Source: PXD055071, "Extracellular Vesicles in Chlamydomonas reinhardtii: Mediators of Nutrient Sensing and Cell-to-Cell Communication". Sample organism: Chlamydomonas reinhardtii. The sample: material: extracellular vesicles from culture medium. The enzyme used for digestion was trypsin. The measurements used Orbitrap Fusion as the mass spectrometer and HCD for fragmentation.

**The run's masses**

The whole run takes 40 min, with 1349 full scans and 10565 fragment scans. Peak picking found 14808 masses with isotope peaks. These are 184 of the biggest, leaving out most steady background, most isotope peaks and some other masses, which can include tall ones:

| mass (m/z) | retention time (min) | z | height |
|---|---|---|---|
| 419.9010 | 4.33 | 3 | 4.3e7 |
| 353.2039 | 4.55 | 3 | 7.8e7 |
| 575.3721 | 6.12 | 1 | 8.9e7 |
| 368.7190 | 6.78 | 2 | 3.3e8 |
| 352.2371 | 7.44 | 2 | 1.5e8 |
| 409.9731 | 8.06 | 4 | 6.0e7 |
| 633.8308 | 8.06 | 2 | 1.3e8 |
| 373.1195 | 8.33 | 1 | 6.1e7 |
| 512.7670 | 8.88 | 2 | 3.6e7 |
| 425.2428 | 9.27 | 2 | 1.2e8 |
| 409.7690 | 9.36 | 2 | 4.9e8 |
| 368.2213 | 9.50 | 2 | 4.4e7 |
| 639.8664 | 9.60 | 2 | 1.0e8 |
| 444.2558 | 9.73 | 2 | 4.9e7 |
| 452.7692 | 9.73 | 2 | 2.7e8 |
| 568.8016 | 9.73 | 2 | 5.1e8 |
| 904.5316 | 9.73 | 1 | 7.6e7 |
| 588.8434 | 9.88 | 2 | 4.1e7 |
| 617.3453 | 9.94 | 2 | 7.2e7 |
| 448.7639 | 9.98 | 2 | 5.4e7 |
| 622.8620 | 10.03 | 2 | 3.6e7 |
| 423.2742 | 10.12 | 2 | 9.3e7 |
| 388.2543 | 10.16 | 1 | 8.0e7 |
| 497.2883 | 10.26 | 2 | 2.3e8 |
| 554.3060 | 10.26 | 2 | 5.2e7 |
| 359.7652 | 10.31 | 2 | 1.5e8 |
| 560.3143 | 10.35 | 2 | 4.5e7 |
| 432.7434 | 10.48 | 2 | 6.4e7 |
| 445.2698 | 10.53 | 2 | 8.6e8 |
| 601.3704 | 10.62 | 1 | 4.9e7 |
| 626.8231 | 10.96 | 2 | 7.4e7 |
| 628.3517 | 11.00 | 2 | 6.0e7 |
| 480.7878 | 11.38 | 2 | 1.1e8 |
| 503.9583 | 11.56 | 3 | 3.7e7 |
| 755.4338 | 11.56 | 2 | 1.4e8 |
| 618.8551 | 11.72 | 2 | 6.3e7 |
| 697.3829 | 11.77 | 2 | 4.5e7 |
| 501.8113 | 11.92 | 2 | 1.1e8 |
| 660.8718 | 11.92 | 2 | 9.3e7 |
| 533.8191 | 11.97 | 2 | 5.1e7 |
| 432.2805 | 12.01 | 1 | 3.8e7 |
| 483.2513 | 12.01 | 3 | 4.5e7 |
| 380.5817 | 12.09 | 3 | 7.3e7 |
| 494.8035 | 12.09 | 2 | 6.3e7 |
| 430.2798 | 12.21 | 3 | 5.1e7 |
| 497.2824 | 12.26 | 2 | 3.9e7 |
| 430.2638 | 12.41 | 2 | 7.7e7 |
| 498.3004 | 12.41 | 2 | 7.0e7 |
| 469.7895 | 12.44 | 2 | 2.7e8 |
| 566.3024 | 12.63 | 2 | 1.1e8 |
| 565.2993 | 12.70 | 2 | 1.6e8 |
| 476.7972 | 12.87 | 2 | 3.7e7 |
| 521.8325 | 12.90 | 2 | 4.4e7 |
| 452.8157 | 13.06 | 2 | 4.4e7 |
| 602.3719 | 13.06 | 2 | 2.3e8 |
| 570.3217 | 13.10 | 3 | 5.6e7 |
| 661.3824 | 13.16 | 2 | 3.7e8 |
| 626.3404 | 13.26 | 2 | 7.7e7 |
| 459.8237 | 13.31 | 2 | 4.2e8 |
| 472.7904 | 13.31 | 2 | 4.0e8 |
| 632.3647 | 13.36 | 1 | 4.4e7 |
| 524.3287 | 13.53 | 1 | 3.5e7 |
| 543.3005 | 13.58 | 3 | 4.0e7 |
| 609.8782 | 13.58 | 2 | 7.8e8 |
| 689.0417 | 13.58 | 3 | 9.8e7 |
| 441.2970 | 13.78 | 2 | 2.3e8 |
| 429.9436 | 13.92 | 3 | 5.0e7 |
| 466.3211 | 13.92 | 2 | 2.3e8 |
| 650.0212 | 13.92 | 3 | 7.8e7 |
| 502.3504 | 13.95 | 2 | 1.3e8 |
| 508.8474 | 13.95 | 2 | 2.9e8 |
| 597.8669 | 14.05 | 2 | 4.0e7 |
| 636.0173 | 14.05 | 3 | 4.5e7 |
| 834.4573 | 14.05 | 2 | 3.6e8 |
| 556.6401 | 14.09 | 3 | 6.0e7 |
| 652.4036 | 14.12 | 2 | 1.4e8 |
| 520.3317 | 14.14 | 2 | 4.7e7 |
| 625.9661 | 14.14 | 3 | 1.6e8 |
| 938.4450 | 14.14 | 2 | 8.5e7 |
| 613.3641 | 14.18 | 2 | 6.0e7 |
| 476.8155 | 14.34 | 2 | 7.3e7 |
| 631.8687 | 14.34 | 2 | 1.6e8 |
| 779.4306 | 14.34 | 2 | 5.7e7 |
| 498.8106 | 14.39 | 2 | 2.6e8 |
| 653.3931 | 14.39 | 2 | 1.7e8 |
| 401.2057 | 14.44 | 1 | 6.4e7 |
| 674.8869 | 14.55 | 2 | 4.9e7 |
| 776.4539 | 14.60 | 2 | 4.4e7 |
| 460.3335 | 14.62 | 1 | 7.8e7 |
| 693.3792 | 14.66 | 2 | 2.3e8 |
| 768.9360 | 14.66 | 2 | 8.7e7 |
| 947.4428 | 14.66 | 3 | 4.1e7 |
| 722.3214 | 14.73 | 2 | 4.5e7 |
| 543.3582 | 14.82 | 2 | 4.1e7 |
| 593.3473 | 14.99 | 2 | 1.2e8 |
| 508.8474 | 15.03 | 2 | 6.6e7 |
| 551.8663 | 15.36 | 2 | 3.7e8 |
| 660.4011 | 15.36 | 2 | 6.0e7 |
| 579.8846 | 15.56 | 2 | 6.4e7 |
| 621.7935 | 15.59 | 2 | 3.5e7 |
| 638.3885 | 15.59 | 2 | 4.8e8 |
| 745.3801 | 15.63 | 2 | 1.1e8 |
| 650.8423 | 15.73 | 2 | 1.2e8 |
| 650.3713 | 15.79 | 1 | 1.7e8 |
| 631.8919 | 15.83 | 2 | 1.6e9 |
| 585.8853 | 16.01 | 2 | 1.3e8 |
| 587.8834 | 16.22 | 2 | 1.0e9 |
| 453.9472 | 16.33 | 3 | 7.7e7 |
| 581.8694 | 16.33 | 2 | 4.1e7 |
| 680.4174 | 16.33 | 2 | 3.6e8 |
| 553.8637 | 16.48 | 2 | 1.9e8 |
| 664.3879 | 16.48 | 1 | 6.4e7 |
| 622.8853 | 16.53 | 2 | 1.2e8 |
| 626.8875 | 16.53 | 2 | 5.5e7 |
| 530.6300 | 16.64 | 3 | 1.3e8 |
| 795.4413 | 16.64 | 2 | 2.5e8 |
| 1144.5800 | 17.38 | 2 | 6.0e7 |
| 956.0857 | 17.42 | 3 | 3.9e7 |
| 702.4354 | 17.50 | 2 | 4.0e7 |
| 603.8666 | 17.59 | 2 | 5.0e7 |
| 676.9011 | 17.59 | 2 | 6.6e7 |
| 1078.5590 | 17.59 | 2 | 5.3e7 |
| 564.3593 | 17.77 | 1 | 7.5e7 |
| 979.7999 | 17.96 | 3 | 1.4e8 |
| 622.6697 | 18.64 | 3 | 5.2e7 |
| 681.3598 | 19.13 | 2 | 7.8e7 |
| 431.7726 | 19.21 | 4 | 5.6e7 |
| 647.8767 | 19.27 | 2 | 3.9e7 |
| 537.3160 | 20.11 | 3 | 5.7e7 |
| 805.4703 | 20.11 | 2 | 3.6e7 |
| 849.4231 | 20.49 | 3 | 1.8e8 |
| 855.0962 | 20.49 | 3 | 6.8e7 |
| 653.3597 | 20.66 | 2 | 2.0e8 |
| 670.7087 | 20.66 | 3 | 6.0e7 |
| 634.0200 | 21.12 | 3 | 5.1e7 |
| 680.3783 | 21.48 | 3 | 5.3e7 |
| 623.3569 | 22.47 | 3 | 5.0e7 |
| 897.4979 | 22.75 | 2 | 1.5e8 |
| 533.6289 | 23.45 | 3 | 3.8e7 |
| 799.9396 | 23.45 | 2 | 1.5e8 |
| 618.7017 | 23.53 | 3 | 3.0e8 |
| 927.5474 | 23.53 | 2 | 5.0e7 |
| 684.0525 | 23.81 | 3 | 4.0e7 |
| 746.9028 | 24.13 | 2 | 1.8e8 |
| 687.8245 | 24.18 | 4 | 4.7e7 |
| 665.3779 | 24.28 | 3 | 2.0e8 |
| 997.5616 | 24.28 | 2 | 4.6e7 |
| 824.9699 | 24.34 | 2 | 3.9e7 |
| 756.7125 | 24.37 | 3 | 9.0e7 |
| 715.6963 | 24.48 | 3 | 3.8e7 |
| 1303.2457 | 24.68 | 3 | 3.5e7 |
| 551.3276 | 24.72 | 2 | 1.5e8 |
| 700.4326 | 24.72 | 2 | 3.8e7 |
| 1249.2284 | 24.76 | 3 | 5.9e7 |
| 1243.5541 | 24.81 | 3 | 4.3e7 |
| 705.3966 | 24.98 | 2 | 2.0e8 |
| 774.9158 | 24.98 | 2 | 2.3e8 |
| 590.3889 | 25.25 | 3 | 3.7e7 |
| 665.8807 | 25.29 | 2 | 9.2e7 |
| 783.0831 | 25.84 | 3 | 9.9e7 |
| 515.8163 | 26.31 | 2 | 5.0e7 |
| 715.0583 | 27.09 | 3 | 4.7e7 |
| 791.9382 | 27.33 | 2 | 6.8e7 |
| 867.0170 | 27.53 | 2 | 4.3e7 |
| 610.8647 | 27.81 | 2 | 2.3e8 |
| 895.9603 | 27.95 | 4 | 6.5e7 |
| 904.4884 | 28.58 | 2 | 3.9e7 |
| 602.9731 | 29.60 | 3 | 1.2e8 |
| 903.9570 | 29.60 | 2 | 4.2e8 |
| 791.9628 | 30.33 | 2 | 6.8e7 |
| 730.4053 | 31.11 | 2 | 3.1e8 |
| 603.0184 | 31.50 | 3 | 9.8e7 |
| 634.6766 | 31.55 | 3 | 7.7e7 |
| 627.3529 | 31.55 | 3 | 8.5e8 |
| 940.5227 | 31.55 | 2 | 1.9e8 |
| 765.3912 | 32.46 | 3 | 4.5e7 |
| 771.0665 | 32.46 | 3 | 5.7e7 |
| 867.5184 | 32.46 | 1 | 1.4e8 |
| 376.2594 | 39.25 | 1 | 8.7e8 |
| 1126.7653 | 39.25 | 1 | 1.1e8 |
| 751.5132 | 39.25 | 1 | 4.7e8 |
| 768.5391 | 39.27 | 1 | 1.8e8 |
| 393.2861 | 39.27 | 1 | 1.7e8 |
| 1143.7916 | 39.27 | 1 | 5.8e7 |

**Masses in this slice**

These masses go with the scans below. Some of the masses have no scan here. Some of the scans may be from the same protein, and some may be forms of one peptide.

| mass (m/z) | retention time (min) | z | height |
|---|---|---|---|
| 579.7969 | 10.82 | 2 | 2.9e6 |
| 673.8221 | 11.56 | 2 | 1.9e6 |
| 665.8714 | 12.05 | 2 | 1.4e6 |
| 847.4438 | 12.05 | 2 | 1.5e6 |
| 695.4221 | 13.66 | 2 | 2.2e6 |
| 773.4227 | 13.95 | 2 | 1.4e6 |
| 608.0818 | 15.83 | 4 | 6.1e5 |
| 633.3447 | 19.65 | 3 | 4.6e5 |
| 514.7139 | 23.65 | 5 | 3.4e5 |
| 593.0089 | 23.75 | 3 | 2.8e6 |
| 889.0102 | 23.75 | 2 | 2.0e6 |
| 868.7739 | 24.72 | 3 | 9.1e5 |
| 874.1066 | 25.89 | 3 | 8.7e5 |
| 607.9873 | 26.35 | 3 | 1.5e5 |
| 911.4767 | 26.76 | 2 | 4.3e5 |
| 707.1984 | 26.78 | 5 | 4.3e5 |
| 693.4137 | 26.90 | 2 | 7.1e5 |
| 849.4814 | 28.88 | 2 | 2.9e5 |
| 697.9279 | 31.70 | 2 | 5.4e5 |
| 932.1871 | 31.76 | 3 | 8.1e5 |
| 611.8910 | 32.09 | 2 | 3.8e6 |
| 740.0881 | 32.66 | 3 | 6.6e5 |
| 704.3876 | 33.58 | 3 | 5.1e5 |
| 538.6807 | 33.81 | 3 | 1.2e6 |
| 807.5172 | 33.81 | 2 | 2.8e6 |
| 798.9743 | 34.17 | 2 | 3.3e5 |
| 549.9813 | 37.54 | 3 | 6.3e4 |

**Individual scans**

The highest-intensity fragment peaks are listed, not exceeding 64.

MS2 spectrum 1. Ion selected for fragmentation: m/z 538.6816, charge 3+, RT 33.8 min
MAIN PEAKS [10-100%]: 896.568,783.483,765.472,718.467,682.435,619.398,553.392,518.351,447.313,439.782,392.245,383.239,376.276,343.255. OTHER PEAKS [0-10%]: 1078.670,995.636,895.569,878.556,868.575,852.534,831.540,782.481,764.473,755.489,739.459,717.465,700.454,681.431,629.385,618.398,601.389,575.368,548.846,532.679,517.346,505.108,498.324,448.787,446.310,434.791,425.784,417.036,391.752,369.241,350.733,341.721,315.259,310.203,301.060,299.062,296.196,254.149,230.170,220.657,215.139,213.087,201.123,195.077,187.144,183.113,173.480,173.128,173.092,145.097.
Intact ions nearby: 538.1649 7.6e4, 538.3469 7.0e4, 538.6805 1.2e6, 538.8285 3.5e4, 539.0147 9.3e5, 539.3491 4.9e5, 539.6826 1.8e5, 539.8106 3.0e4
Ion assignments: 376.28 -> y1 +K[+229.1629] | 447.31 -> y2 +A | 518.35 -> y3 +A | 619.40 -> y4 +T | 310.20 -> y4++ | 718.47 -> y5 +V | 392.25 -> y9+++ | 343.26 -> b1 +[+229.1629]-L | 553.39 -> b3 +PL | 682.44 -> b4 +E | 783.48 -> b5 +T | 896.57 -> b6 +I | 995.64 -> b7 +V | 601.39 -> y4-H2O | 700.45 -> y5-H2O | 350.73 -> y5-H2O++ | 765.47 -> b5-H2O | 878.56 -> b6-H2O | 1078.67 -> b8-H2O | 315.26 -> a1 | 755.49 -> a5 | 868.58 -> a6 | 532.68 -> p-H2O+++ | 145.10 -> int(TA-CO) | 173.09 -> int(TA) | 173.13 -> int(VT-CO) | 183.11 -> int(VT-H2O) | 187.14 -> int(TI-CO) | 201.12 -> int(VT) | 215.14 -> int(TI) | 230.17 -> tag ion
Suggested sequence: [+229.1629]-LPLETIVTAAK[+229.1629] 0.99

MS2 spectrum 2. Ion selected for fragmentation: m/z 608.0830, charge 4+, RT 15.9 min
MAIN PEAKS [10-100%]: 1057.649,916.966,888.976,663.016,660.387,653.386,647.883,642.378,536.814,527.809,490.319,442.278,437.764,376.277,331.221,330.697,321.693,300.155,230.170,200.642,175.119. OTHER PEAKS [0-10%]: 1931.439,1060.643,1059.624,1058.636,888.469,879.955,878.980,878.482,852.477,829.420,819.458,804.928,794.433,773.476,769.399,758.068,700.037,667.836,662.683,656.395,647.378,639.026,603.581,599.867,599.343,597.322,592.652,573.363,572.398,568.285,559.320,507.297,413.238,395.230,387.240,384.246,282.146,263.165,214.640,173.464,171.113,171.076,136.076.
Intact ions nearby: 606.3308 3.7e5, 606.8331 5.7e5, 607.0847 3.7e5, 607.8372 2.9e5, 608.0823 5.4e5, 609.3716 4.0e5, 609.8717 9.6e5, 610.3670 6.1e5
Ion assignments: none
Suggested sequence: unassigned

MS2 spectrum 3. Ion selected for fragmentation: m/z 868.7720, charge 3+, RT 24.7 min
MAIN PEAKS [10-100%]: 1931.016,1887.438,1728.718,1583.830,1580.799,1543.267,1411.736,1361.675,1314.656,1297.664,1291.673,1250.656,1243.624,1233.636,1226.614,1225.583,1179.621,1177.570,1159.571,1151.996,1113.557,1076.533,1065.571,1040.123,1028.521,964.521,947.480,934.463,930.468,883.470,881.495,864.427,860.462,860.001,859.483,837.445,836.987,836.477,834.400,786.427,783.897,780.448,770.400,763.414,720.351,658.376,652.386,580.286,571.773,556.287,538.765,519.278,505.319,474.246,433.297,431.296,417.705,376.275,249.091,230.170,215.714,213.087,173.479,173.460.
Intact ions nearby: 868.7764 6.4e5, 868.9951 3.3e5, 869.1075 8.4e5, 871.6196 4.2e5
Ion assignments: 376.28 -> y1 +K[+229.1629] | 505.32 -> y2 +E | 652.39 -> y3 +F | 780.45 -> y4 +Q | 881.50 -> y5 +T | 1028.52 -> y6 +M[+15.9949] | 1243.62 -> y8 +NT | 1314.66 -> y9 +A | 519.28 -> b3 +[+229.1629]-AM[+15.9949]A | 720.35 -> b5 +SN | 834.40 -> b6 +N | 947.48 -> b7 +L | 1076.53 -> b8 +E | 1177.57 -> b9 +T | 1361.68 -> b11 +IA | 763.41 -> y4-NH3 | 1065.57 -> y7-CH4SO | 556.29 -> y7-H2O++ | 1179.62 -> y8-CH4SO | 1226.61 -> y8-NH3 | 1250.66 -> y9-CH4SO | 934.46 -> y14-NH3++ | 770.40 -> b6-CH4SO | 930.47 -> b7-NH3 | 1159.57 -> b9-H2O | 1411.74 -> b12-CH4SO | 249.09 -> int(TM[+15.9949]) | 230.17 -> tag ion
Suggested sequence: [+229.1629]-AM[+15.9949]ASNNLETIANTM[+15.9949]TQFEK[+229.1629] 0.99

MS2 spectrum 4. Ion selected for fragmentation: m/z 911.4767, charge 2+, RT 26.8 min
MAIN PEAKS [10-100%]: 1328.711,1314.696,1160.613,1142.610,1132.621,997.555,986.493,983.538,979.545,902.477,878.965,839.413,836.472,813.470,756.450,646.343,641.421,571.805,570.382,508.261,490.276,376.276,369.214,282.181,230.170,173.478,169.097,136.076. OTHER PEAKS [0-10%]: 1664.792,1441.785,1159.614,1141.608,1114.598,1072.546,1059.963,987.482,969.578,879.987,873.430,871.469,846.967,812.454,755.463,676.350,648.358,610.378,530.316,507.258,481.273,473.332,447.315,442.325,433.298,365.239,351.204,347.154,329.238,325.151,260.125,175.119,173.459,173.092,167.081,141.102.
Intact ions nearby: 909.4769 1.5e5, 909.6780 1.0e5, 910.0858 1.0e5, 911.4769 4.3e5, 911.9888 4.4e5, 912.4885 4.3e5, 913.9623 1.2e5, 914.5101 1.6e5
Ion assignments: 376.28 -> y1 +K[+229.1629] | 447.32 -> y2 +A | 610.38 -> y3 +Y | 836.47 -> y5 +PE | 983.54 -> y6 +F | 1314.70 -> y9 +PAY | 508.26 -> b2 +[+229.1629]-YD | 676.35 -> b4 +PA | 839.41 -> b5 +Y | 986.49 -> b6 +F | 365.24 -> a1 | 648.36 -> a4 | 902.48 -> p-H2O++ | 136.08 -> Y immonium | 230.17 -> tag ion
Suggested sequence: [+229.1629]-YDPAYFPEYAK[+229.1629] 0.99

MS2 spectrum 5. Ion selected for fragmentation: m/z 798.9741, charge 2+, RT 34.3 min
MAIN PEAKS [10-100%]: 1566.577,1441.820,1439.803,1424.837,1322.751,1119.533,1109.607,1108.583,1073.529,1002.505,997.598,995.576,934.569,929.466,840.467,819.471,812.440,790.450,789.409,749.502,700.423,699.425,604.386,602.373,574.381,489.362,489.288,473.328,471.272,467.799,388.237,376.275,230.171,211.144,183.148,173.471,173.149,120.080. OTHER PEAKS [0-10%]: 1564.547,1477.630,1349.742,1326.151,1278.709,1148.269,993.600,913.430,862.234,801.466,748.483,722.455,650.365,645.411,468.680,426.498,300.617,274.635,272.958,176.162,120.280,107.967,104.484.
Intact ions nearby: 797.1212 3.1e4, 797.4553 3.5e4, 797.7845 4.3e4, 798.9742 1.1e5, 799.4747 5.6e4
Ion assignments: 376.28 -> y1 +K[+229.1629] | 489.36 -> y2 +I | 604.39 -> y3 +D | 995.58 -> y6 +PFF | 388.24 -> b2 +[+229.1629]-TG | 489.29 -> b3 +T | 602.37 -> b4 +I | 699.43 -> b5 +P | 1108.58 -> b8 +FFD | 471.27 -> b3-H2O | 120.08 -> F immonium | 230.17 -> tag ion
Suggested sequence: [+229.1629]-TGTIPFFDIK[+229.1629] 0.95

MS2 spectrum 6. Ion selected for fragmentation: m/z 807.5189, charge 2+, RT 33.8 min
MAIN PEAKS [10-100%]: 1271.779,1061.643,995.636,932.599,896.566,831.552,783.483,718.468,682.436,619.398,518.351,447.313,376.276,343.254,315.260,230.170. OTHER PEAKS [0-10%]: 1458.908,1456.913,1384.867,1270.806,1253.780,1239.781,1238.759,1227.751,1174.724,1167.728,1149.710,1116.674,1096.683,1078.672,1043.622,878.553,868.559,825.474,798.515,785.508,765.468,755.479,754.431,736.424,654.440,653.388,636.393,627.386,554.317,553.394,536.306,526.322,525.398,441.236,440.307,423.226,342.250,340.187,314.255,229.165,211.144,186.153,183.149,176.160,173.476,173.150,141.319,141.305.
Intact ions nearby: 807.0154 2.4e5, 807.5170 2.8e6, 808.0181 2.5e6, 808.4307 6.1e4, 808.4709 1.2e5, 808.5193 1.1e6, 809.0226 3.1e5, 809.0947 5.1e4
Same neutral mass as scan 1, at another charge and at about the same time. Recurring here: scan 1's b5, b6, b7, y1, y2, y3, y4 and y5.
Ion assignments: 376.28 -> y1 +K[+229.1629] | 447.31 -> y2 +A | 518.35 -> y3 +A | 619.40 -> y4 +T | 718.47 -> y5 +V | 831.55 -> y6 +I | 932.60 -> y7 +T | 1061.64 -> y8 +E | 1174.72 -> y9 +L | 1271.78 -> y10 +P | 636.39 -> y10++ | 343.25 -> b1 +[+229.1629]-L | 440.31 -> b2 +P | 553.39 -> b3 +L | 682.44 -> b4 +E | 783.48 -> b5 +T | 896.57 -> b6 +I | 995.64 -> b7 +V | 1096.68 -> b8 +T | 1167.73 -> b9 +A | 1238.76 -> b10 +A | 1253.78 -> y10-H2O | 627.39 -> y10-H2O++ | 765.47 -> b5-H2O | 878.55 -> b6-H2O | 1078.67 -> b8-H2O | 1149.71 -> b9-H2O | 315.26 -> a1 | 525.40 -> a3 | 654.44 -> a4 | 798.52 -> p-H2O++ | 183.15 -> int(PL-CO) | 211.14 -> int(PL) | 340.19 -> int(PLE) | 441.24 -> int(PLET) | 554.32 -> int(PLETI) | 653.39 -> int(PLETIV) | 230.17 -> tag ion
Suggested sequence: [+229.1629]-LPLETIVTAAK[+229.1629] 0.99

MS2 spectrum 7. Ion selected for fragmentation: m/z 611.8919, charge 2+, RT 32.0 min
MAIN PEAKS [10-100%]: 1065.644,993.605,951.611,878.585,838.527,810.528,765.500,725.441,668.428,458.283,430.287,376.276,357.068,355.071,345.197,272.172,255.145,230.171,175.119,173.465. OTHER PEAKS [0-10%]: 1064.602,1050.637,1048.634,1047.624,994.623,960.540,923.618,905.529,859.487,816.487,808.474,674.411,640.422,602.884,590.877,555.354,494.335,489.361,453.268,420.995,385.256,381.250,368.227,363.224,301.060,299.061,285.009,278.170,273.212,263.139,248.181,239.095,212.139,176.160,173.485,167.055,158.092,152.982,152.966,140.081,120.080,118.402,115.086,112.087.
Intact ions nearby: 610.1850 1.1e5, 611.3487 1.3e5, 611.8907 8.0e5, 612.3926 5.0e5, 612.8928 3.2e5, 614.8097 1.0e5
Ion assignments: 175.12 -> y1 +R | 272.17 -> y2 +P | 385.26 -> y3 +L | 765.50 -> y7 | 878.59 -> y8 +L | 345.20 -> b1 +[+229.1629]-D | 458.28 -> b2 +L | 725.44 -> b5 +PLG | 838.53 -> b6 +L | 951.61 -> b7 +L | 158.09 -> y1-NH3 | 255.15 -> y2-NH3 | 368.23 -> y3-NH3 | 430.29 -> a2 | 810.53 -> a6 | 923.62 -> a7 | 602.88 -> p-H2O++ | 381.25 -> int(LPLG) | 494.34 -> int(PLGLL) | 112.09 -> R-NH3 immonium | 230.17 -> tag ion
Suggested sequence: [+229.1629]-DLPLGLLPR 0.99

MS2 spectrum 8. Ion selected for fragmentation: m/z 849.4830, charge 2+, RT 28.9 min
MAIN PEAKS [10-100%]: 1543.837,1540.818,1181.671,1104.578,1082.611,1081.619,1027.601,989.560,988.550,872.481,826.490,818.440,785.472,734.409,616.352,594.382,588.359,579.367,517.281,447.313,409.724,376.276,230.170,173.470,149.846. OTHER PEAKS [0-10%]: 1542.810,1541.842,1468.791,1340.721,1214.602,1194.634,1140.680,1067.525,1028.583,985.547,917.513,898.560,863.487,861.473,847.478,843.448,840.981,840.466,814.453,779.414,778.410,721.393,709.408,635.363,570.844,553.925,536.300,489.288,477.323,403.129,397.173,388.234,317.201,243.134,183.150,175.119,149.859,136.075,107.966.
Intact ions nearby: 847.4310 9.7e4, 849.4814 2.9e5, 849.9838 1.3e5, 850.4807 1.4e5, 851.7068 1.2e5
Ion assignments: 376.28 -> y1 +K[+229.1629] | 447.31 -> y2 +A | 594.38 -> y3 +F | 709.41 -> y4 +D | 872.48 -> y5 +Y | 985.55 -> y6 +I | 1082.61 -> y7 +P | 1181.67 -> y8 +V | 317.20 -> b1 +[+229.1629]-S | 388.23 -> b2 +A | 517.28 -> b3 +E | 616.35 -> b4 +V | 826.49 -> b6 +PI | 989.56 -> b7 +Y | 1104.58 -> b8 +D | 489.29 -> a3 | 588.36 -> a4 | 840.47 -> p-H2O++ | 840.98 -> p-NH3++ | 136.08 -> Y immonium | 230.17 -> tag ion
Suggested sequence: [+229.1629]-SAEVPIYDFAK[+229.1629] 0.99

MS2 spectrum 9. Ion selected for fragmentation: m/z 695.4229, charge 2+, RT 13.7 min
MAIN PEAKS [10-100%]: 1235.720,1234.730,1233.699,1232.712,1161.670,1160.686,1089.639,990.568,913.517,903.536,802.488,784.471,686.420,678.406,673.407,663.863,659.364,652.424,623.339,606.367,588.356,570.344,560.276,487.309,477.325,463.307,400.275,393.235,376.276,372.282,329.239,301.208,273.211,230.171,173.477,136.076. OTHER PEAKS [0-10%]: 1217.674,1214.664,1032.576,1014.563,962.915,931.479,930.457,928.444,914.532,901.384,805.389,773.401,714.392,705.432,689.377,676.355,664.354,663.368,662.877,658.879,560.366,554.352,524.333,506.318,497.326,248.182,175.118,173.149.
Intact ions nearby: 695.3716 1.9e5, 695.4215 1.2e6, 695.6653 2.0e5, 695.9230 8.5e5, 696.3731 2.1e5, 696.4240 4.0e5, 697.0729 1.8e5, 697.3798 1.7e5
Ion assignments: 376.28 -> y1 +K[+229.1629] | 477.33 -> y2 +T | 606.37 -> y3 +E | 705.43 -> y4 +V | 802.49 -> y5 +P | 903.54 -> y6 +T | 990.57 -> y7 +S | 1089.64 -> y8 +V | 301.21 -> b1 +[+229.1629]-A | 400.28 -> b2 +V | 487.31 -> b3 +S | 588.36 -> b4 +T | 784.47 -> b6 +PV | 913.52 -> b7 +E | 1014.56 -> b8 +T | 393.24 -> y5-NH3++ | 570.34 -> b4-H2O | 273.21 -> a1 | 372.28 -> a2 | 686.42 -> p-H2O++ | 230.17 -> tag ion
Suggested sequence: [+229.1629]-AVSTPVETK[+229.1629] 0.99

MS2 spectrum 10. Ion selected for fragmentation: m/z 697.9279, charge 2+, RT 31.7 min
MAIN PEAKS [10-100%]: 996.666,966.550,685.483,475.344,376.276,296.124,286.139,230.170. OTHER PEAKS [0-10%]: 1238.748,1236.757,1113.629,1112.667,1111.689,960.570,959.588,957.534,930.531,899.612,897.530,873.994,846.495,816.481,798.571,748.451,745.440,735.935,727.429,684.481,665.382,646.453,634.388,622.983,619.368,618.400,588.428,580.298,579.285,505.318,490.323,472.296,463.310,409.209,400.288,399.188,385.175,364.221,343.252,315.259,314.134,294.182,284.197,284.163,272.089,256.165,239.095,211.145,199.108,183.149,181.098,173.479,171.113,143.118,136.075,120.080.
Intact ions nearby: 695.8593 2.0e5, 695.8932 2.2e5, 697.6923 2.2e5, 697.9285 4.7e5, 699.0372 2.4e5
Ion assignments: 376.28 -> y1 +K[+229.1629] | 475.34 -> y2 +V | 588.43 -> y3 +I | 685.48 -> y4 +P | 798.57 -> y5 +L | 899.61 -> y6 +T | 996.67 -> y7 +P | 1111.69 -> y8 +D | 284.16 -> b3 +[+42.0106]-AGI | 399.19 -> b4 +D | 490.32 -> y7-NH3++ | 256.17 -> a3 | 143.12 -> int(GI-CO) | 171.11 -> int(GI) | 181.10 -> int(PT-H2O) | 183.15 -> int(LP-CO) | 199.11 -> int(PT) | 211.15 -> int(LP) | 286.14 -> int(GID) | 296.12 -> int(DPT-H2O) | 314.13 -> int(DPT) | 230.17 -> tag ion
Suggested sequence: [+42.0106]-AGIDPTLPIVK[+229.1629] 0.99

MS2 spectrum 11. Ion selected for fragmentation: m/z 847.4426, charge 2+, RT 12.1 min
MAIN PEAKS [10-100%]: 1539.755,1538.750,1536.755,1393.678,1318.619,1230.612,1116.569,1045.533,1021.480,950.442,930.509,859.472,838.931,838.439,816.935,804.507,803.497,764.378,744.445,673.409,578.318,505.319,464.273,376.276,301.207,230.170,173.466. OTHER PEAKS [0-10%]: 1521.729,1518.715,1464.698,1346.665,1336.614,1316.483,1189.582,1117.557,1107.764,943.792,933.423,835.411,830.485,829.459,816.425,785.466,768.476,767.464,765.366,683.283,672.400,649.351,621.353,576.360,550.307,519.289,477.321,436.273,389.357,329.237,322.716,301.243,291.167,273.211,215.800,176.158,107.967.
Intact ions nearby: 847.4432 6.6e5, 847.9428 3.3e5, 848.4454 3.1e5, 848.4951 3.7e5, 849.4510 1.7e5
Ion assignments: 376.28 -> y1 +K[+229.1629] | 505.32 -> y2 +E | 576.36 -> y3 +A | 673.41 -> y4 +P | 744.45 -> y5 +A | 859.47 -> y6 +D | 930.51 -> y7 +A | 1045.53 -> y8 +D | 1116.57 -> y9 +A | 1230.61 -> y10 +N | 1393.68 -> y11 +Y | 301.21 -> b1 +[+229.1629]-A | 464.27 -> b2 +Y | 578.32 -> b3 +N | 649.35 -> b4 +A | 764.38 -> b5 +D | 835.41 -> b6 +A | 950.44 -> b7 +D | 1021.48 -> b8 +A | 1318.62 -> b11 +PAE | 933.42 -> b7-NH3 | 273.21 -> a1 | 436.27 -> a2 | 621.35 -> a4 | 838.44 -> p-H2O++ | 838.93 -> p-NH3++ | 230.17 -> tag ion
Suggested sequence: [+229.1629]-AYNADADAPAEK[+229.1629] 0.99

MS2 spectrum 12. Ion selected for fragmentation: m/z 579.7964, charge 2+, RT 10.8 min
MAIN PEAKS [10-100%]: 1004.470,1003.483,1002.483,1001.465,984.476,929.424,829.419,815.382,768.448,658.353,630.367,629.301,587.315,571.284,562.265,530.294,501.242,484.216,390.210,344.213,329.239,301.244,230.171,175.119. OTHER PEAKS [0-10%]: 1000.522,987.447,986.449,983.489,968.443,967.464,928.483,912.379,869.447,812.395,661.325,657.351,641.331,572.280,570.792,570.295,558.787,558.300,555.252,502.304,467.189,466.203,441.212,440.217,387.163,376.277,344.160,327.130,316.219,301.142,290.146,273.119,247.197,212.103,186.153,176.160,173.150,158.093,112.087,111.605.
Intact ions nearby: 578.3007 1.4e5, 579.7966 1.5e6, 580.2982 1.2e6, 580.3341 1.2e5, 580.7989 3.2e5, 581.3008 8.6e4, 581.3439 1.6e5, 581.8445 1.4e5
Ion assignments: 175.12 -> y1 +R | 290.15 -> y2 +D | 501.24 -> y4 +PN | 572.28 -> y5 +A | 629.30 -> y6 +G | 815.38 -> y7 +W | 344.21 -> b1 +[+229.1629]-N | 530.29 -> b2 +W | 587.32 -> b3 +G | 658.35 -> b4 +A | 869.45 -> b6 +PN | 984.48 -> b7 +D | 158.09 -> y1-NH3 | 273.12 -> y2-NH3 | 387.16 -> y3-NH3 | 484.22 -> y4-NH3 | 555.25 -> y5-NH3 | 641.33 -> b4-NH3 | 316.22 -> a1 | 502.30 -> a2 | 570.79 -> p-H2O++ | 571.28 -> p-NH3++ | 212.10 -> int(PN) | 327.13 -> int(PND) | 112.09 -> R-NH3 immonium | 230.17 -> tag ion
Suggested sequence: [+229.1629]-NWGAPNDR 0.99

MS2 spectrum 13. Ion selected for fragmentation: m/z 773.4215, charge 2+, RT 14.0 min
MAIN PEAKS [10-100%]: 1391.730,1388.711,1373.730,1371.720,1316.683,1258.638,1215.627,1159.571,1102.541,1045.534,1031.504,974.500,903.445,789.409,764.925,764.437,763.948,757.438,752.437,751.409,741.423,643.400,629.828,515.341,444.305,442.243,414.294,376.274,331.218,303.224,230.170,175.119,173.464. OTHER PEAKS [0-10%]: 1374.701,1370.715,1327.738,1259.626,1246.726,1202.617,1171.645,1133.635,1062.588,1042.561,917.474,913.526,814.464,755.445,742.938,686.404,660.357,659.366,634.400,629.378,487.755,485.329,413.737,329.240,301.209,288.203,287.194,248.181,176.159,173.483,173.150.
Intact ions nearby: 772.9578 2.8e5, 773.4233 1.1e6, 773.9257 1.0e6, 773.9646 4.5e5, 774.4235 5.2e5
Ion assignments: 175.12 -> y1 +R | 288.20 -> y2 +I | 629.38 -> y6 | 789.41 -> y7 +C[+57.0215] | 903.45 -> y8 +N | 1031.50 -> y9 +Q | 1102.54 -> y10 +A | 1215.63 -> y11 +L | 331.22 -> b1 +[+229.1629]-T | 444.31 -> b2 +L | 515.34 -> b3 +A | 643.40 -> b4 +Q | 757.44 -> b5 +N | 917.47 -> b6 +C[+57.0215] | 974.50 -> b7 +G | 1045.53 -> b8 +A | 1159.57 -> b9 +N | 1258.64 -> b10 +V | 1371.72 -> b11 +I | 303.22 -> a1 | 230.17 -> tag ion
Suggested sequence: [+229.1629]-TLAQNC[+57.0215]GANVIR 0.99

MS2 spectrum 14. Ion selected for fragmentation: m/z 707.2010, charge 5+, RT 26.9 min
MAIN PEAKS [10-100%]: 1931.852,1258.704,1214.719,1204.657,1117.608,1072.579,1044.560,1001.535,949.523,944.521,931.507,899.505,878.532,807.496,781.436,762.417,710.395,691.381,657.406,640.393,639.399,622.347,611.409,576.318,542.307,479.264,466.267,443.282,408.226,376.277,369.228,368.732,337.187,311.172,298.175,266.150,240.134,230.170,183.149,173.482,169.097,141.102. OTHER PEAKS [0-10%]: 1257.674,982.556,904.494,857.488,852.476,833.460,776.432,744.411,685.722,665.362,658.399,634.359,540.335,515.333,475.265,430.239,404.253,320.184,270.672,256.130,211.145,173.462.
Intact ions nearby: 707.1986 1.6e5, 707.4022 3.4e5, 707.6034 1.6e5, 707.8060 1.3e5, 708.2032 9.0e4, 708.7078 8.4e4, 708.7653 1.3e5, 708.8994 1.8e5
Ion assignments: 542.31 -> y6 | 320.18 -> y7++ +P | 710.40 -> y8 +A | 781.44 -> y9 +A | 852.48 -> y10 +A | 949.52 -> y11 +P | 475.27 -> y11++ | 1117.61 -> y13 +PA | 1204.66 -> y14 +S | 982.56 -> y23++ | 443.28 -> b3 +[+229.1629]-AAA | 540.34 -> b4 +P | 639.40 -> b5 +V | 807.50 -> b7 +PA | 878.53 -> b8 +A | 1214.72 -> b12 | 611.41 -> a5 | 141.10 -> int(AP-CO) | 169.10 -> int(AP) | 183.15 -> int(PI-CO) | 211.15 -> int(PI) | 240.13 -> int(AAP) | 256.13 -> int(SPA) | 266.15 -> int(APP) | 298.18 -> int(PIS) | 311.17 -> int(AAPA) | 337.19 -> int(PAAP) | 408.23 -> int(PAAAP) | 466.27 -> int(PAPIS) | 479.26 -> int(PAAAPA) | 230.17 -> tag ion
Suggested sequence: [+229.1629]-AAAPVPAAPPAAPVSAAPAAAPAPISPAPAAAPPAAGAR 0.90

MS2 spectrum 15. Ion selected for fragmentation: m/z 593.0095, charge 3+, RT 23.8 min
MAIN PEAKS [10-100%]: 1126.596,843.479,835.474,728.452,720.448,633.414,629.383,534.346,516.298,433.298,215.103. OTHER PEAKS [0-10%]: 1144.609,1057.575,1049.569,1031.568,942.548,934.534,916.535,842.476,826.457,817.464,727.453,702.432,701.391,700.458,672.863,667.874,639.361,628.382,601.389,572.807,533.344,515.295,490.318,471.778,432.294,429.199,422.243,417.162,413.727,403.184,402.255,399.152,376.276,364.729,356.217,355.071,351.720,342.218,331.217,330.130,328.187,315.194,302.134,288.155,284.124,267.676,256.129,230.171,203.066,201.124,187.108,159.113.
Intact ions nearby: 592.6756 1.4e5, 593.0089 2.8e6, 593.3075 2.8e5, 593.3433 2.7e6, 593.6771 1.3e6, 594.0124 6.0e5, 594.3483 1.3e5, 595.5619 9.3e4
Ion assignments: 376.28 -> y1 +K[+229.1629] | 433.30 -> y2 +G | 534.35 -> y3 +T | 267.68 -> y3++ | 633.41 -> y4 +V | 720.45 -> y5 +S | 835.47 -> y6 +D | 934.53 -> y7 +V | 1049.57 -> y8 +D | 331.22 -> b1 +[+229.1629]-T | 402.26 -> b2 +A | 516.30 -> b3 +N | 629.38 -> b4 +L | 728.45 -> b5 +V | 843.48 -> b6 +D | 942.55 -> b7 +V | 1057.58 -> b8 +D | 1144.61 -> b9 +S | 702.43 -> y5-H2O | 351.72 -> y5-H2O++ | 817.46 -> y6-H2O | 916.54 -> y7-H2O | 1031.57 -> y8-H2O | 826.46 -> b6-NH3 | 1126.60 -> b9-H2O | 601.39 -> a4 | 700.46 -> a5 | 159.11 -> int(SV-CO) | 187.11 -> int(SV) | 201.12 -> int(VT) | 203.07 -> int(DS) | 215.10 -> int(VD) | 284.12 -> int(VDS-H2O) | 288.16 -> int(SVT) | 302.13 -> int(VDS) | 328.19 -> int(LVD) | 330.13 -> int(DVD) | 403.18 -> int(DSVT) | 417.16 -> int(DVDS) | 429.20 -> int(VDVD) | 230.17 -> tag ion
Suggested sequence: [+229.1629]-TANLVDVDSVTGK[+229.1629] 0.99

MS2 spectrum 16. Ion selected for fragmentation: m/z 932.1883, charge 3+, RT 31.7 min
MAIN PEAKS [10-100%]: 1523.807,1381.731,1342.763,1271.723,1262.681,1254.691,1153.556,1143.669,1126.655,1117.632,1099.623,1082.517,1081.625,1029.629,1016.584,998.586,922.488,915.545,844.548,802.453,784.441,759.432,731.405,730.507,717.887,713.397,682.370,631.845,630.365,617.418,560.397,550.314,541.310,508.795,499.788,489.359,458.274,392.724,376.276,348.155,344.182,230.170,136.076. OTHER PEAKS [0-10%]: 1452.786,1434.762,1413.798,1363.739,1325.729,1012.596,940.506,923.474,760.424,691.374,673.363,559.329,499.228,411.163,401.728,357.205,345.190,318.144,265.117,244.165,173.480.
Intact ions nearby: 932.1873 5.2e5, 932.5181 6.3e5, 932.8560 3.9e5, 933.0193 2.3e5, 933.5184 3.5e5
Ion assignments: 376.28 -> y1 +K[+229.1629] | 489.36 -> y2 +L | 560.40 -> y3 +A | 617.42 -> y4 +G | 730.51 -> y5 +L | 844.55 -> y6 +N | 1029.63 -> y8 +NA | 1143.67 -> y9 +N | 1271.72 -> y10 +Q | 1342.76 -> y11 +A | 1413.80 -> y12 +A | 940.51 -> y16++ | 458.27 -> b2 +[+229.1629]-DL | 559.33 -> b3 +T | 630.37 -> b4 +A | 731.41 -> b5 +T | 802.45 -> b6 +A | 915.55 -> b7 +L | 1016.58 -> b8 +T | 1117.63 -> b9 +T | 1381.73 -> b11 +YT | 1452.79 -> b12 +A | 1523.81 -> b13 +A | 1012.60 -> y8-NH3 | 1126.66 -> y9-NH3 | 1254.69 -> y10-NH3 | 1325.73 -> y11-NH3 | 541.31 -> b3-H2O | 713.40 -> b5-H2O | 784.44 -> b6-H2O | 998.59 -> b8-H2O | 1099.62 -> b9-H2O | 1262.68 -> b10-H2O | 1363.74 -> b11-H2O | 1434.76 -> b12-H2O | 265.12 -> int(TY) | 136.08 -> Y immonium | 230.17 -> tag ion
Suggested sequence: [+229.1629]-DLTATALTTYTAAQNNANLGALK[+229.1629] 0.99

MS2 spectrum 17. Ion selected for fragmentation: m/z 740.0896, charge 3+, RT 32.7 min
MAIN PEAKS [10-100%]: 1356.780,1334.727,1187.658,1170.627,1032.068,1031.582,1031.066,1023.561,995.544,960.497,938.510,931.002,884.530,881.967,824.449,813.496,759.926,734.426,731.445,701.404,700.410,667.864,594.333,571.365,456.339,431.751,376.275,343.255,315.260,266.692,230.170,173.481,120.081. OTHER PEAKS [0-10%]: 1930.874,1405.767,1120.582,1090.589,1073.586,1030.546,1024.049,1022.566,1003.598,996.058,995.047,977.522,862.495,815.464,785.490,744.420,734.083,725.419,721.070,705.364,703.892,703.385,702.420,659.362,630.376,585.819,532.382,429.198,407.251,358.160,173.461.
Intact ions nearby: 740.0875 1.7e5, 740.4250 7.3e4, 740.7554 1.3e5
Ion assignments: 376.28 -> y1 +K[+229.1629] | 532.38 -> y2 +R | 266.69 -> y2++ | 862.50 -> y5 +TND | 431.75 -> y5++ | 977.52 -> y6 +D | 1187.66 -> y8 +PI | 594.33 -> y8++ | 1334.73 -> y9 +F | 667.86 -> y9++ | 1405.77 -> y10 +A | 703.39 -> y10++ | 759.93 -> y11++ +L | 824.45 -> y12++ +E | 881.97 -> y13++ +D | 938.51 -> y14++ +I | 343.26 -> b1 +[+229.1629]-I | 456.34 -> b2 +I | 571.37 -> b3 +D | 700.41 -> b4 +E | 813.50 -> b5 +L | 884.53 -> b6 +A | 630.38 -> y3-NH3 | 744.42 -> y4-NH3 | 960.50 -> y6-NH3 | 1073.59 -> y7-NH3 | 1170.63 -> y8-NH3 | 585.82 -> y8-NH3++ | 659.36 -> y9-NH3++ | 315.26 -> a1 | 734.08 -> p-H2O+++ | 358.16 -> int(IDE) | 429.20 -> int(DELA) | 120.08 -> F immonium | 230.17 -> tag ion | 703.89 -> y10++ isotope
Suggested sequence: [+229.1629]-IIDELAFPIDTNDRK[+229.1629] 0.99

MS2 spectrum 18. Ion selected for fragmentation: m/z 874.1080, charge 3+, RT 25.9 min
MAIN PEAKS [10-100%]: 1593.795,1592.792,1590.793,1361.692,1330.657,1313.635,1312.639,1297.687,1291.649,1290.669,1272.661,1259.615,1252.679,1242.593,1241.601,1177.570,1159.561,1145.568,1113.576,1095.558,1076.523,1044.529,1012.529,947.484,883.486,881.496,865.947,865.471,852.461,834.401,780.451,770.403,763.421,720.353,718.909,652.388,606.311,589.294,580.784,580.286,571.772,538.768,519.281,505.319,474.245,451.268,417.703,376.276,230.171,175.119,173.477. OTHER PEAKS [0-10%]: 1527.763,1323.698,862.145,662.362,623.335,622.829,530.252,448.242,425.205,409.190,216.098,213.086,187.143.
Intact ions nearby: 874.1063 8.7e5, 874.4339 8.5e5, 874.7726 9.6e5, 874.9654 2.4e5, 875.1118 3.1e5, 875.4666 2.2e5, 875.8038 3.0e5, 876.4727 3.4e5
Compared with scan 3, the neutral mass is about 16.01 Da heavier. The peaks in common include scan 3's b8, b9, b11, y1, y2, y3, y4 and y5. Moved by the same mass: scan 3's y6 to 1044.53, y8 to 1259.62, y9 to 1330.66.
Ion assignments: 376.28 -> y1 +K[+229.1629] | 505.32 -> y2 +E | 652.39 -> y3 +F | 780.45 -> y4 +Q | 881.50 -> y5 +T | 1044.53 -> y6 +M[+31.9898] | 1145.57 -> y7 +T | 1259.62 -> y8 +N | 1330.66 -> y9 +A | 448.24 -> b2 +[+229.1629]-AM[+15.9949] | 519.28 -> b3 +A | 606.31 -> b4 +S | 720.35 -> b5 +N | 834.40 -> b6 +N | 947.48 -> b7 +L | 1076.52 -> b8 +E | 1177.57 -> b9 +T | 1290.67 -> b10 +I | 1361.69 -> b11 +A | 763.42 -> y4-NH3 | 1241.60 -> y8-H2O | 1242.59 -> y8-NH3 | 1312.64 -> y9-H2O | 1313.64 -> y9-NH3 | 1527.76 -> y11-NH3 | 770.40 -> b6-CH4SO | 883.49 -> b7-CH4SO | 1012.53 -> b8-CH4SO | 1113.58 -> b9-CH4SO | 1159.56 -> b9-H2O | 1272.66 -> b10-H2O | 216.10 -> int(NT) | 230.17 -> tag ion
Suggested sequence: [+229.1629]-AM[+15.9949]ASNNLETIANTM[+31.9898]TQFEK[+229.1629] 0.75

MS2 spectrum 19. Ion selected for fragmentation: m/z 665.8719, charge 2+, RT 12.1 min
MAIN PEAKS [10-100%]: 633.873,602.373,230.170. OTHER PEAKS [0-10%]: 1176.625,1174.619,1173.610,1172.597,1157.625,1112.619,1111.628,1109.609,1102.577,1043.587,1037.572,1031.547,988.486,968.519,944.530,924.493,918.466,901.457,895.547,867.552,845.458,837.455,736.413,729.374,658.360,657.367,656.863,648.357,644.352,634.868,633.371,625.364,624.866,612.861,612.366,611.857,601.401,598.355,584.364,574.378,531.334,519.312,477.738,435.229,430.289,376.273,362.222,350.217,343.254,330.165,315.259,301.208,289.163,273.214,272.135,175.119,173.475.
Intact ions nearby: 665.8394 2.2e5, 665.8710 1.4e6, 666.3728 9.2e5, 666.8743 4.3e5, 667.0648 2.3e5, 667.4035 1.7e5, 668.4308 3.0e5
Ion assignments: 175.12 -> y1 +R | 289.16 -> y2 +N | 729.37 -> y6 | 901.46 -> y8 +TA | 988.49 -> y9 +S | 343.25 -> b1 +[+229.1629]-I | 430.29 -> b2 +S | 531.33 -> b3 +T | 602.37 -> b4 +A | 895.55 -> b7 +PPV | 272.14 -> y2-NH3 | 736.41 -> y7-CH4SO | 837.46 -> y8-CH4SO | 924.49 -> y9-CH4SO | 584.36 -> b4-H2O | 315.26 -> a1 | 574.38 -> a4 | 867.55 -> a7 | 633.87 -> p-CH4SO++ | 656.86 -> p-H2O++ | 230.17 -> tag ion | 657.37 -> p-H2O++ isotope
Suggested sequence: [+229.1629]-ISTAPPVM[+15.9949]NR 0.99

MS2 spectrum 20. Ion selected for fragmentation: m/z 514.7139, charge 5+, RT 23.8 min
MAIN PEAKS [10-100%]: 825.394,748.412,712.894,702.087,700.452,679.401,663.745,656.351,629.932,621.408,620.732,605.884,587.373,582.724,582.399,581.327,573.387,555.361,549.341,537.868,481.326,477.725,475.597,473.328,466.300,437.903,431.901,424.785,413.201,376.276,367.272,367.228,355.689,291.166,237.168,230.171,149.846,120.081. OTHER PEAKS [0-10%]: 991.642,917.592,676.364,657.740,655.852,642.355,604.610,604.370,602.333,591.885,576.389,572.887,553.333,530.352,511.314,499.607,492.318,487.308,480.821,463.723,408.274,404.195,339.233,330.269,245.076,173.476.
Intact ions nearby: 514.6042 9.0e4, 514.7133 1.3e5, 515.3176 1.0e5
Ion assignments: 376.28 -> y1 +K[+229.1629] | 367.27 -> y2++ +K[+229.1629] | 424.79 -> y3++ +D | 481.33 -> y4++ +L | 537.87 -> y5++ +L | 573.39 -> y6++ +A | 629.93 -> y7++ +L | 620.73 -> y10+++ +DEK[+229.1629] | 663.75 -> y11+++ +E | 702.09 -> y12+++ +D | 367.23 -> b1 +[+229.1629]-H | 466.30 -> b2 +V | 581.33 -> b3 +D | 291.17 -> b3++ | 355.69 -> b4++ +E | 825.39 -> b5 +D | 413.20 -> b5++ | 477.73 -> b6++ +E | 656.35 -> b7++ +K[+229.1629] | 437.90 -> b7+++ | 712.89 -> b8++ +L | 475.60 -> b8+++ | 748.41 -> b9++ +A | 404.20 -> b5-H2O++ | 339.23 -> a1 | 553.33 -> a3 | 245.08 -> int(DE) | 487.31 -> int(EK[+229.1629]) | 602.33 -> int(DEK[+229.1629]) | 230.17 -> tag ion
Suggested sequence: [+229.1629]-HVDEDEK[+229.1629]LALLDK[+229.1629]K[+229.1629] 0.99

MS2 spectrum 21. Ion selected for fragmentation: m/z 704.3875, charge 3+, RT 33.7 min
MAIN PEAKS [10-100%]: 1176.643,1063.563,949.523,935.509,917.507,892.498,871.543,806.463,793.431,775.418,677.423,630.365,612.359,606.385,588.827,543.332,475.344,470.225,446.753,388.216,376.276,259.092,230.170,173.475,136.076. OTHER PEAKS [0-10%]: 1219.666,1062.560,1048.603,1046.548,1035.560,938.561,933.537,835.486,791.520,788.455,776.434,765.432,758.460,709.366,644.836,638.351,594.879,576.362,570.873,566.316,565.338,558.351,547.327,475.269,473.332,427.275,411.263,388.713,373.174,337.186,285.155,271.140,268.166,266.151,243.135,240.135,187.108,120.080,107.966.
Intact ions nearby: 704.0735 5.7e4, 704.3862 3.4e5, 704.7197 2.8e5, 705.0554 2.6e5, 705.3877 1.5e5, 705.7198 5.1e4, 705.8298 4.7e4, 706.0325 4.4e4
Ion assignments: 376.28 -> y1 +K[+229.1629] | 475.34 -> y2 +V | 606.39 -> y3 +M | 677.42 -> y4 +A | 806.46 -> y5 +E | 935.51 -> y6 +E | 1219.67 -> y9 +GNI | 543.33 -> b3 +[+229.1629]-EAL | 630.37 -> b4 +S | 793.43 -> b5 +Y | 892.50 -> b6 +V | 949.52 -> b7 +G | 1063.56 -> b8 +N | 1176.64 -> b9 +I | 788.46 -> y5-H2O | 612.36 -> b4-H2O | 775.42 -> b5-H2O | 765.43 -> a5 | 243.14 -> int(IE) | 259.09 -> int(EE) | 271.14 -> int(VGN) | 285.16 -> int(GNI) | 136.08 -> Y immonium | 230.17 -> tag ion
Suggested sequence: [+229.1629]-EALSYVGNIEEAMVK[+229.1629] 0.99

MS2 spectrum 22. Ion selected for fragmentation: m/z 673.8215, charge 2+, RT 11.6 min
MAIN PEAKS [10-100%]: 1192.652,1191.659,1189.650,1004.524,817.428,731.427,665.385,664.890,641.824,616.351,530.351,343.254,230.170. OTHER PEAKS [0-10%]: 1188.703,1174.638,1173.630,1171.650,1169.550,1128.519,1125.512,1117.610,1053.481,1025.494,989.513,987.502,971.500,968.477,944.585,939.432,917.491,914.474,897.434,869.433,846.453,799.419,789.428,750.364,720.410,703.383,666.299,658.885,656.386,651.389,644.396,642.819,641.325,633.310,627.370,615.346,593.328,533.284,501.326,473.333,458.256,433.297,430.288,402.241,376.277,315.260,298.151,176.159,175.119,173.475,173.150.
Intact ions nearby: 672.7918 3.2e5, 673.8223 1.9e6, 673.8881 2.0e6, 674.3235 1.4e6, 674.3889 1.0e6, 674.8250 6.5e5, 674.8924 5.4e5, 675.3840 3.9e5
Ion assignments: 175.12 -> y1 +R | 458.26 -> b2 +[+229.1629]-NN | 750.36 -> b4 +YE | 897.43 -> b5 +F | 968.48 -> b6 +A | 1025.49 -> b7 +G | 533.28 -> y5-CH4SO | 939.43 -> y8-CH4SO | 593.33 -> a3 | 869.43 -> a5 | 641.82 -> p-CH4SO++ | 230.17 -> tag ion
Suggested sequence: [+229.1629]-NNYEFAGM[+15.9949]R 0.90

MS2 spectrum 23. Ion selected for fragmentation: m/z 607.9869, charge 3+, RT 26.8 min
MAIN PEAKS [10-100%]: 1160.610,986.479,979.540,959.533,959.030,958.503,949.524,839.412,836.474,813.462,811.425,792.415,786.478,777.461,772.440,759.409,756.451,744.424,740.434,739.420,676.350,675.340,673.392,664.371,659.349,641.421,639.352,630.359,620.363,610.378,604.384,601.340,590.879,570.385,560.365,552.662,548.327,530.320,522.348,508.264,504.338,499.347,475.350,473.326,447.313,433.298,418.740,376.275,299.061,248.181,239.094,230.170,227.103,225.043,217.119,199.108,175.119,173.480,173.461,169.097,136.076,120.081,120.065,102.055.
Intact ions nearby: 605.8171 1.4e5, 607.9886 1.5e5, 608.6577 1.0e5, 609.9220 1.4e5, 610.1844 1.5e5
The same neutral mass as scan 4, in a different charge state and at about the same time. The peaks in common include scan 4's b2, b4, b5, b6, y1, y2, y3 and y5.
Ion assignments: 376.28 -> y1 +K[+229.1629] | 447.31 -> y2 +A | 610.38 -> y3 +Y | 739.42 -> y4 +E | 836.47 -> y5 +P | 418.74 -> y5++ | 508.26 -> b2 +[+229.1629]-YD | 676.35 -> b4 +PA | 839.41 -> b5 +Y | 986.48 -> b6 +F | 169.10 -> int(PA) | 199.11 -> int(PE-CO) | 227.10 -> int(PE) | 102.06 -> E immonium | 120.08 -> F immonium | 136.08 -> Y immonium | 230.17 -> tag ion
Suggested sequence: [+229.1629]-YDPAYFPEYAK[+229.1629] 0.99

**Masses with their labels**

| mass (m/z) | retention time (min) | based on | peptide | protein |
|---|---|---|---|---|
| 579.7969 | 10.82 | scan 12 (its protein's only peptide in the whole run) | [+229.1629]-NWGAPNDR | Uncharacterized protein (A0A2K3DVS0) (rests on one peptide) |
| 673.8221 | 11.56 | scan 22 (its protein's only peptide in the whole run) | [+229.1629]-NNYEFAGM[+15.9949]R | RRM domain-containing protein (A8J8W6) (rests on one peptide) |
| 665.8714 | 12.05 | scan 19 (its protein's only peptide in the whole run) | [+229.1629]-ISTAPPVM[+15.9949]NR | ATP-dependent Clp protease proteolytic subunit (A0A2K3CXW8) (rests on one peptide) |
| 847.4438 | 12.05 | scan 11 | [+229.1629]-AYNADADAPAEK[+229.1629] | Nop domain-containing protein (A0A2K3DAI9) |
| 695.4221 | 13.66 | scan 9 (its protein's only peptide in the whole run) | [+229.1629]-AVSTPVETK[+229.1629] | STA6 (rests on one peptide) |
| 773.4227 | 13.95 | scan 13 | [+229.1629]-TLAQNC[+57.0215]GANVIR | T-complex protein 1 subunit gamma (A8II42) |
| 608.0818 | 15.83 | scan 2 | no label | - |
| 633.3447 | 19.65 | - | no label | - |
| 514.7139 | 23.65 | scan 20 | [+229.1629]-HVDEDEK[+229.1629]LALLDK[+229.1629]K[+229.1629] | Nop domain-containing protein (A0A2K3DAI9) |
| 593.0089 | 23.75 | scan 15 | [+229.1629]-TANLVDVDSVTGK[+229.1629] | Uncharacterized protein (A0A2K3DQR9) |
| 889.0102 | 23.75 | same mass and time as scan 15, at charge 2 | [+229.1629]-TANLVDVDSVTGK[+229.1629] | Uncharacterized protein (A0A2K3DQR9) |
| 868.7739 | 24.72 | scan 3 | [+229.1629]-AM[+15.9949]ASNNLETIANTM[+15.9949]TQFEK[+229.1629] | Uncharacterized protein (A8IRR6) |
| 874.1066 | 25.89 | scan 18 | [+229.1629]-AM[+15.9949]ASNNLETIANTM[+31.9898]TQFEK[+229.1629] (uncertain) | Uncharacterized protein (A8IRR6), if the peptide is right |
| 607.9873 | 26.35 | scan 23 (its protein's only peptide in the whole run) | [+229.1629]-YDPAYFPEYAK[+229.1629] | Uncharacterized protein (A8JA22) (rests on one peptide) |
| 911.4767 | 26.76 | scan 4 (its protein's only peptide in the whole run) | [+229.1629]-YDPAYFPEYAK[+229.1629] | Uncharacterized protein (A8JA22) (rests on one peptide) |
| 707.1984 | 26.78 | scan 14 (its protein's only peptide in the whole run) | [+229.1629]-AAAPVPAAPPAAPVSAAPAAAPAPISPAPAAAPPAAGAR | Uncharacterized protein (A0A2K3CRC2) (rests on one peptide) |
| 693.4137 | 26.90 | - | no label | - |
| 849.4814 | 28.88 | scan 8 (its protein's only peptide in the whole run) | [+229.1629]-SAEVPIYDFAK[+229.1629] | a variant or close relative of Uridine kinase (A0A2K3CV13) (rests on one peptide) |
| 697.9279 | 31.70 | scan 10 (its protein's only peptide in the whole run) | [+42.0106]-AGIDPTLPIVK[+229.1629] | Coatomer subunit zeta (A0A2K3DH79) (rests on one peptide) |
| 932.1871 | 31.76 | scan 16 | [+229.1629]-DLTATALTTYTAAQNNANLGALK[+229.1629] | Uncharacterized protein (A0A2K3DQR9) |
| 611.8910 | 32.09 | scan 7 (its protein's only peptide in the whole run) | [+229.1629]-DLPLGLLPR | Uncharacterized protein (A0A2K3DRS4) (rests on one peptide) |
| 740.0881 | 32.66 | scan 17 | [+229.1629]-IIDELAFPIDTNDRK[+229.1629] | T-complex protein 1 subunit gamma (A8II42) |
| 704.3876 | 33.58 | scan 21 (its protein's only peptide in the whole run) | [+229.1629]-EALSYVGNIEEAMVK[+229.1629] | peptidylprolyl isomerase (A8IRU6) (rests on one peptide) |
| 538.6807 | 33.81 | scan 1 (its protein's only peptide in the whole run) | [+229.1629]-LPLETIVTAAK[+229.1629] | AAA+ ATPase domain-containing protein (A0A2K3CS49) (rests on one peptide) |
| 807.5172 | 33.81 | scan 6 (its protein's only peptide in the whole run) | [+229.1629]-LPLETIVTAAK[+229.1629] | AAA+ ATPase domain-containing protein (A0A2K3CS49) (rests on one peptide) |
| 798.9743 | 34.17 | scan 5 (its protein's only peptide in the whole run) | [+229.1629]-TGTIPFFDIK[+229.1629] | AB hydrolase-1 domain-containing protein (A0A2K3DI74) (rests on one peptide) |
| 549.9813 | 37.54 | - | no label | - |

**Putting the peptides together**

- Scans 11 and 20: 2 peptides of Nop domain-containing protein (CHLRE_10g441400v5, A0A2K3DAI9). These scans cover residues 79-92 and 435-446 of its 508 residues.
- Scans 13 and 17: 2 peptides of T-complex protein 1 subunit gamma (CHLRE_10g443250v5, A8II42). These scans cover residues 134-148 and 449-460 of its 555 residues.
- Scans 15 and 16: 2 peptides of Uncharacterized protein (CHLRE_06g298500v5, A0A2K3DQR9). These scans cover residues 482-504 and 770-782 of its 1019 residues.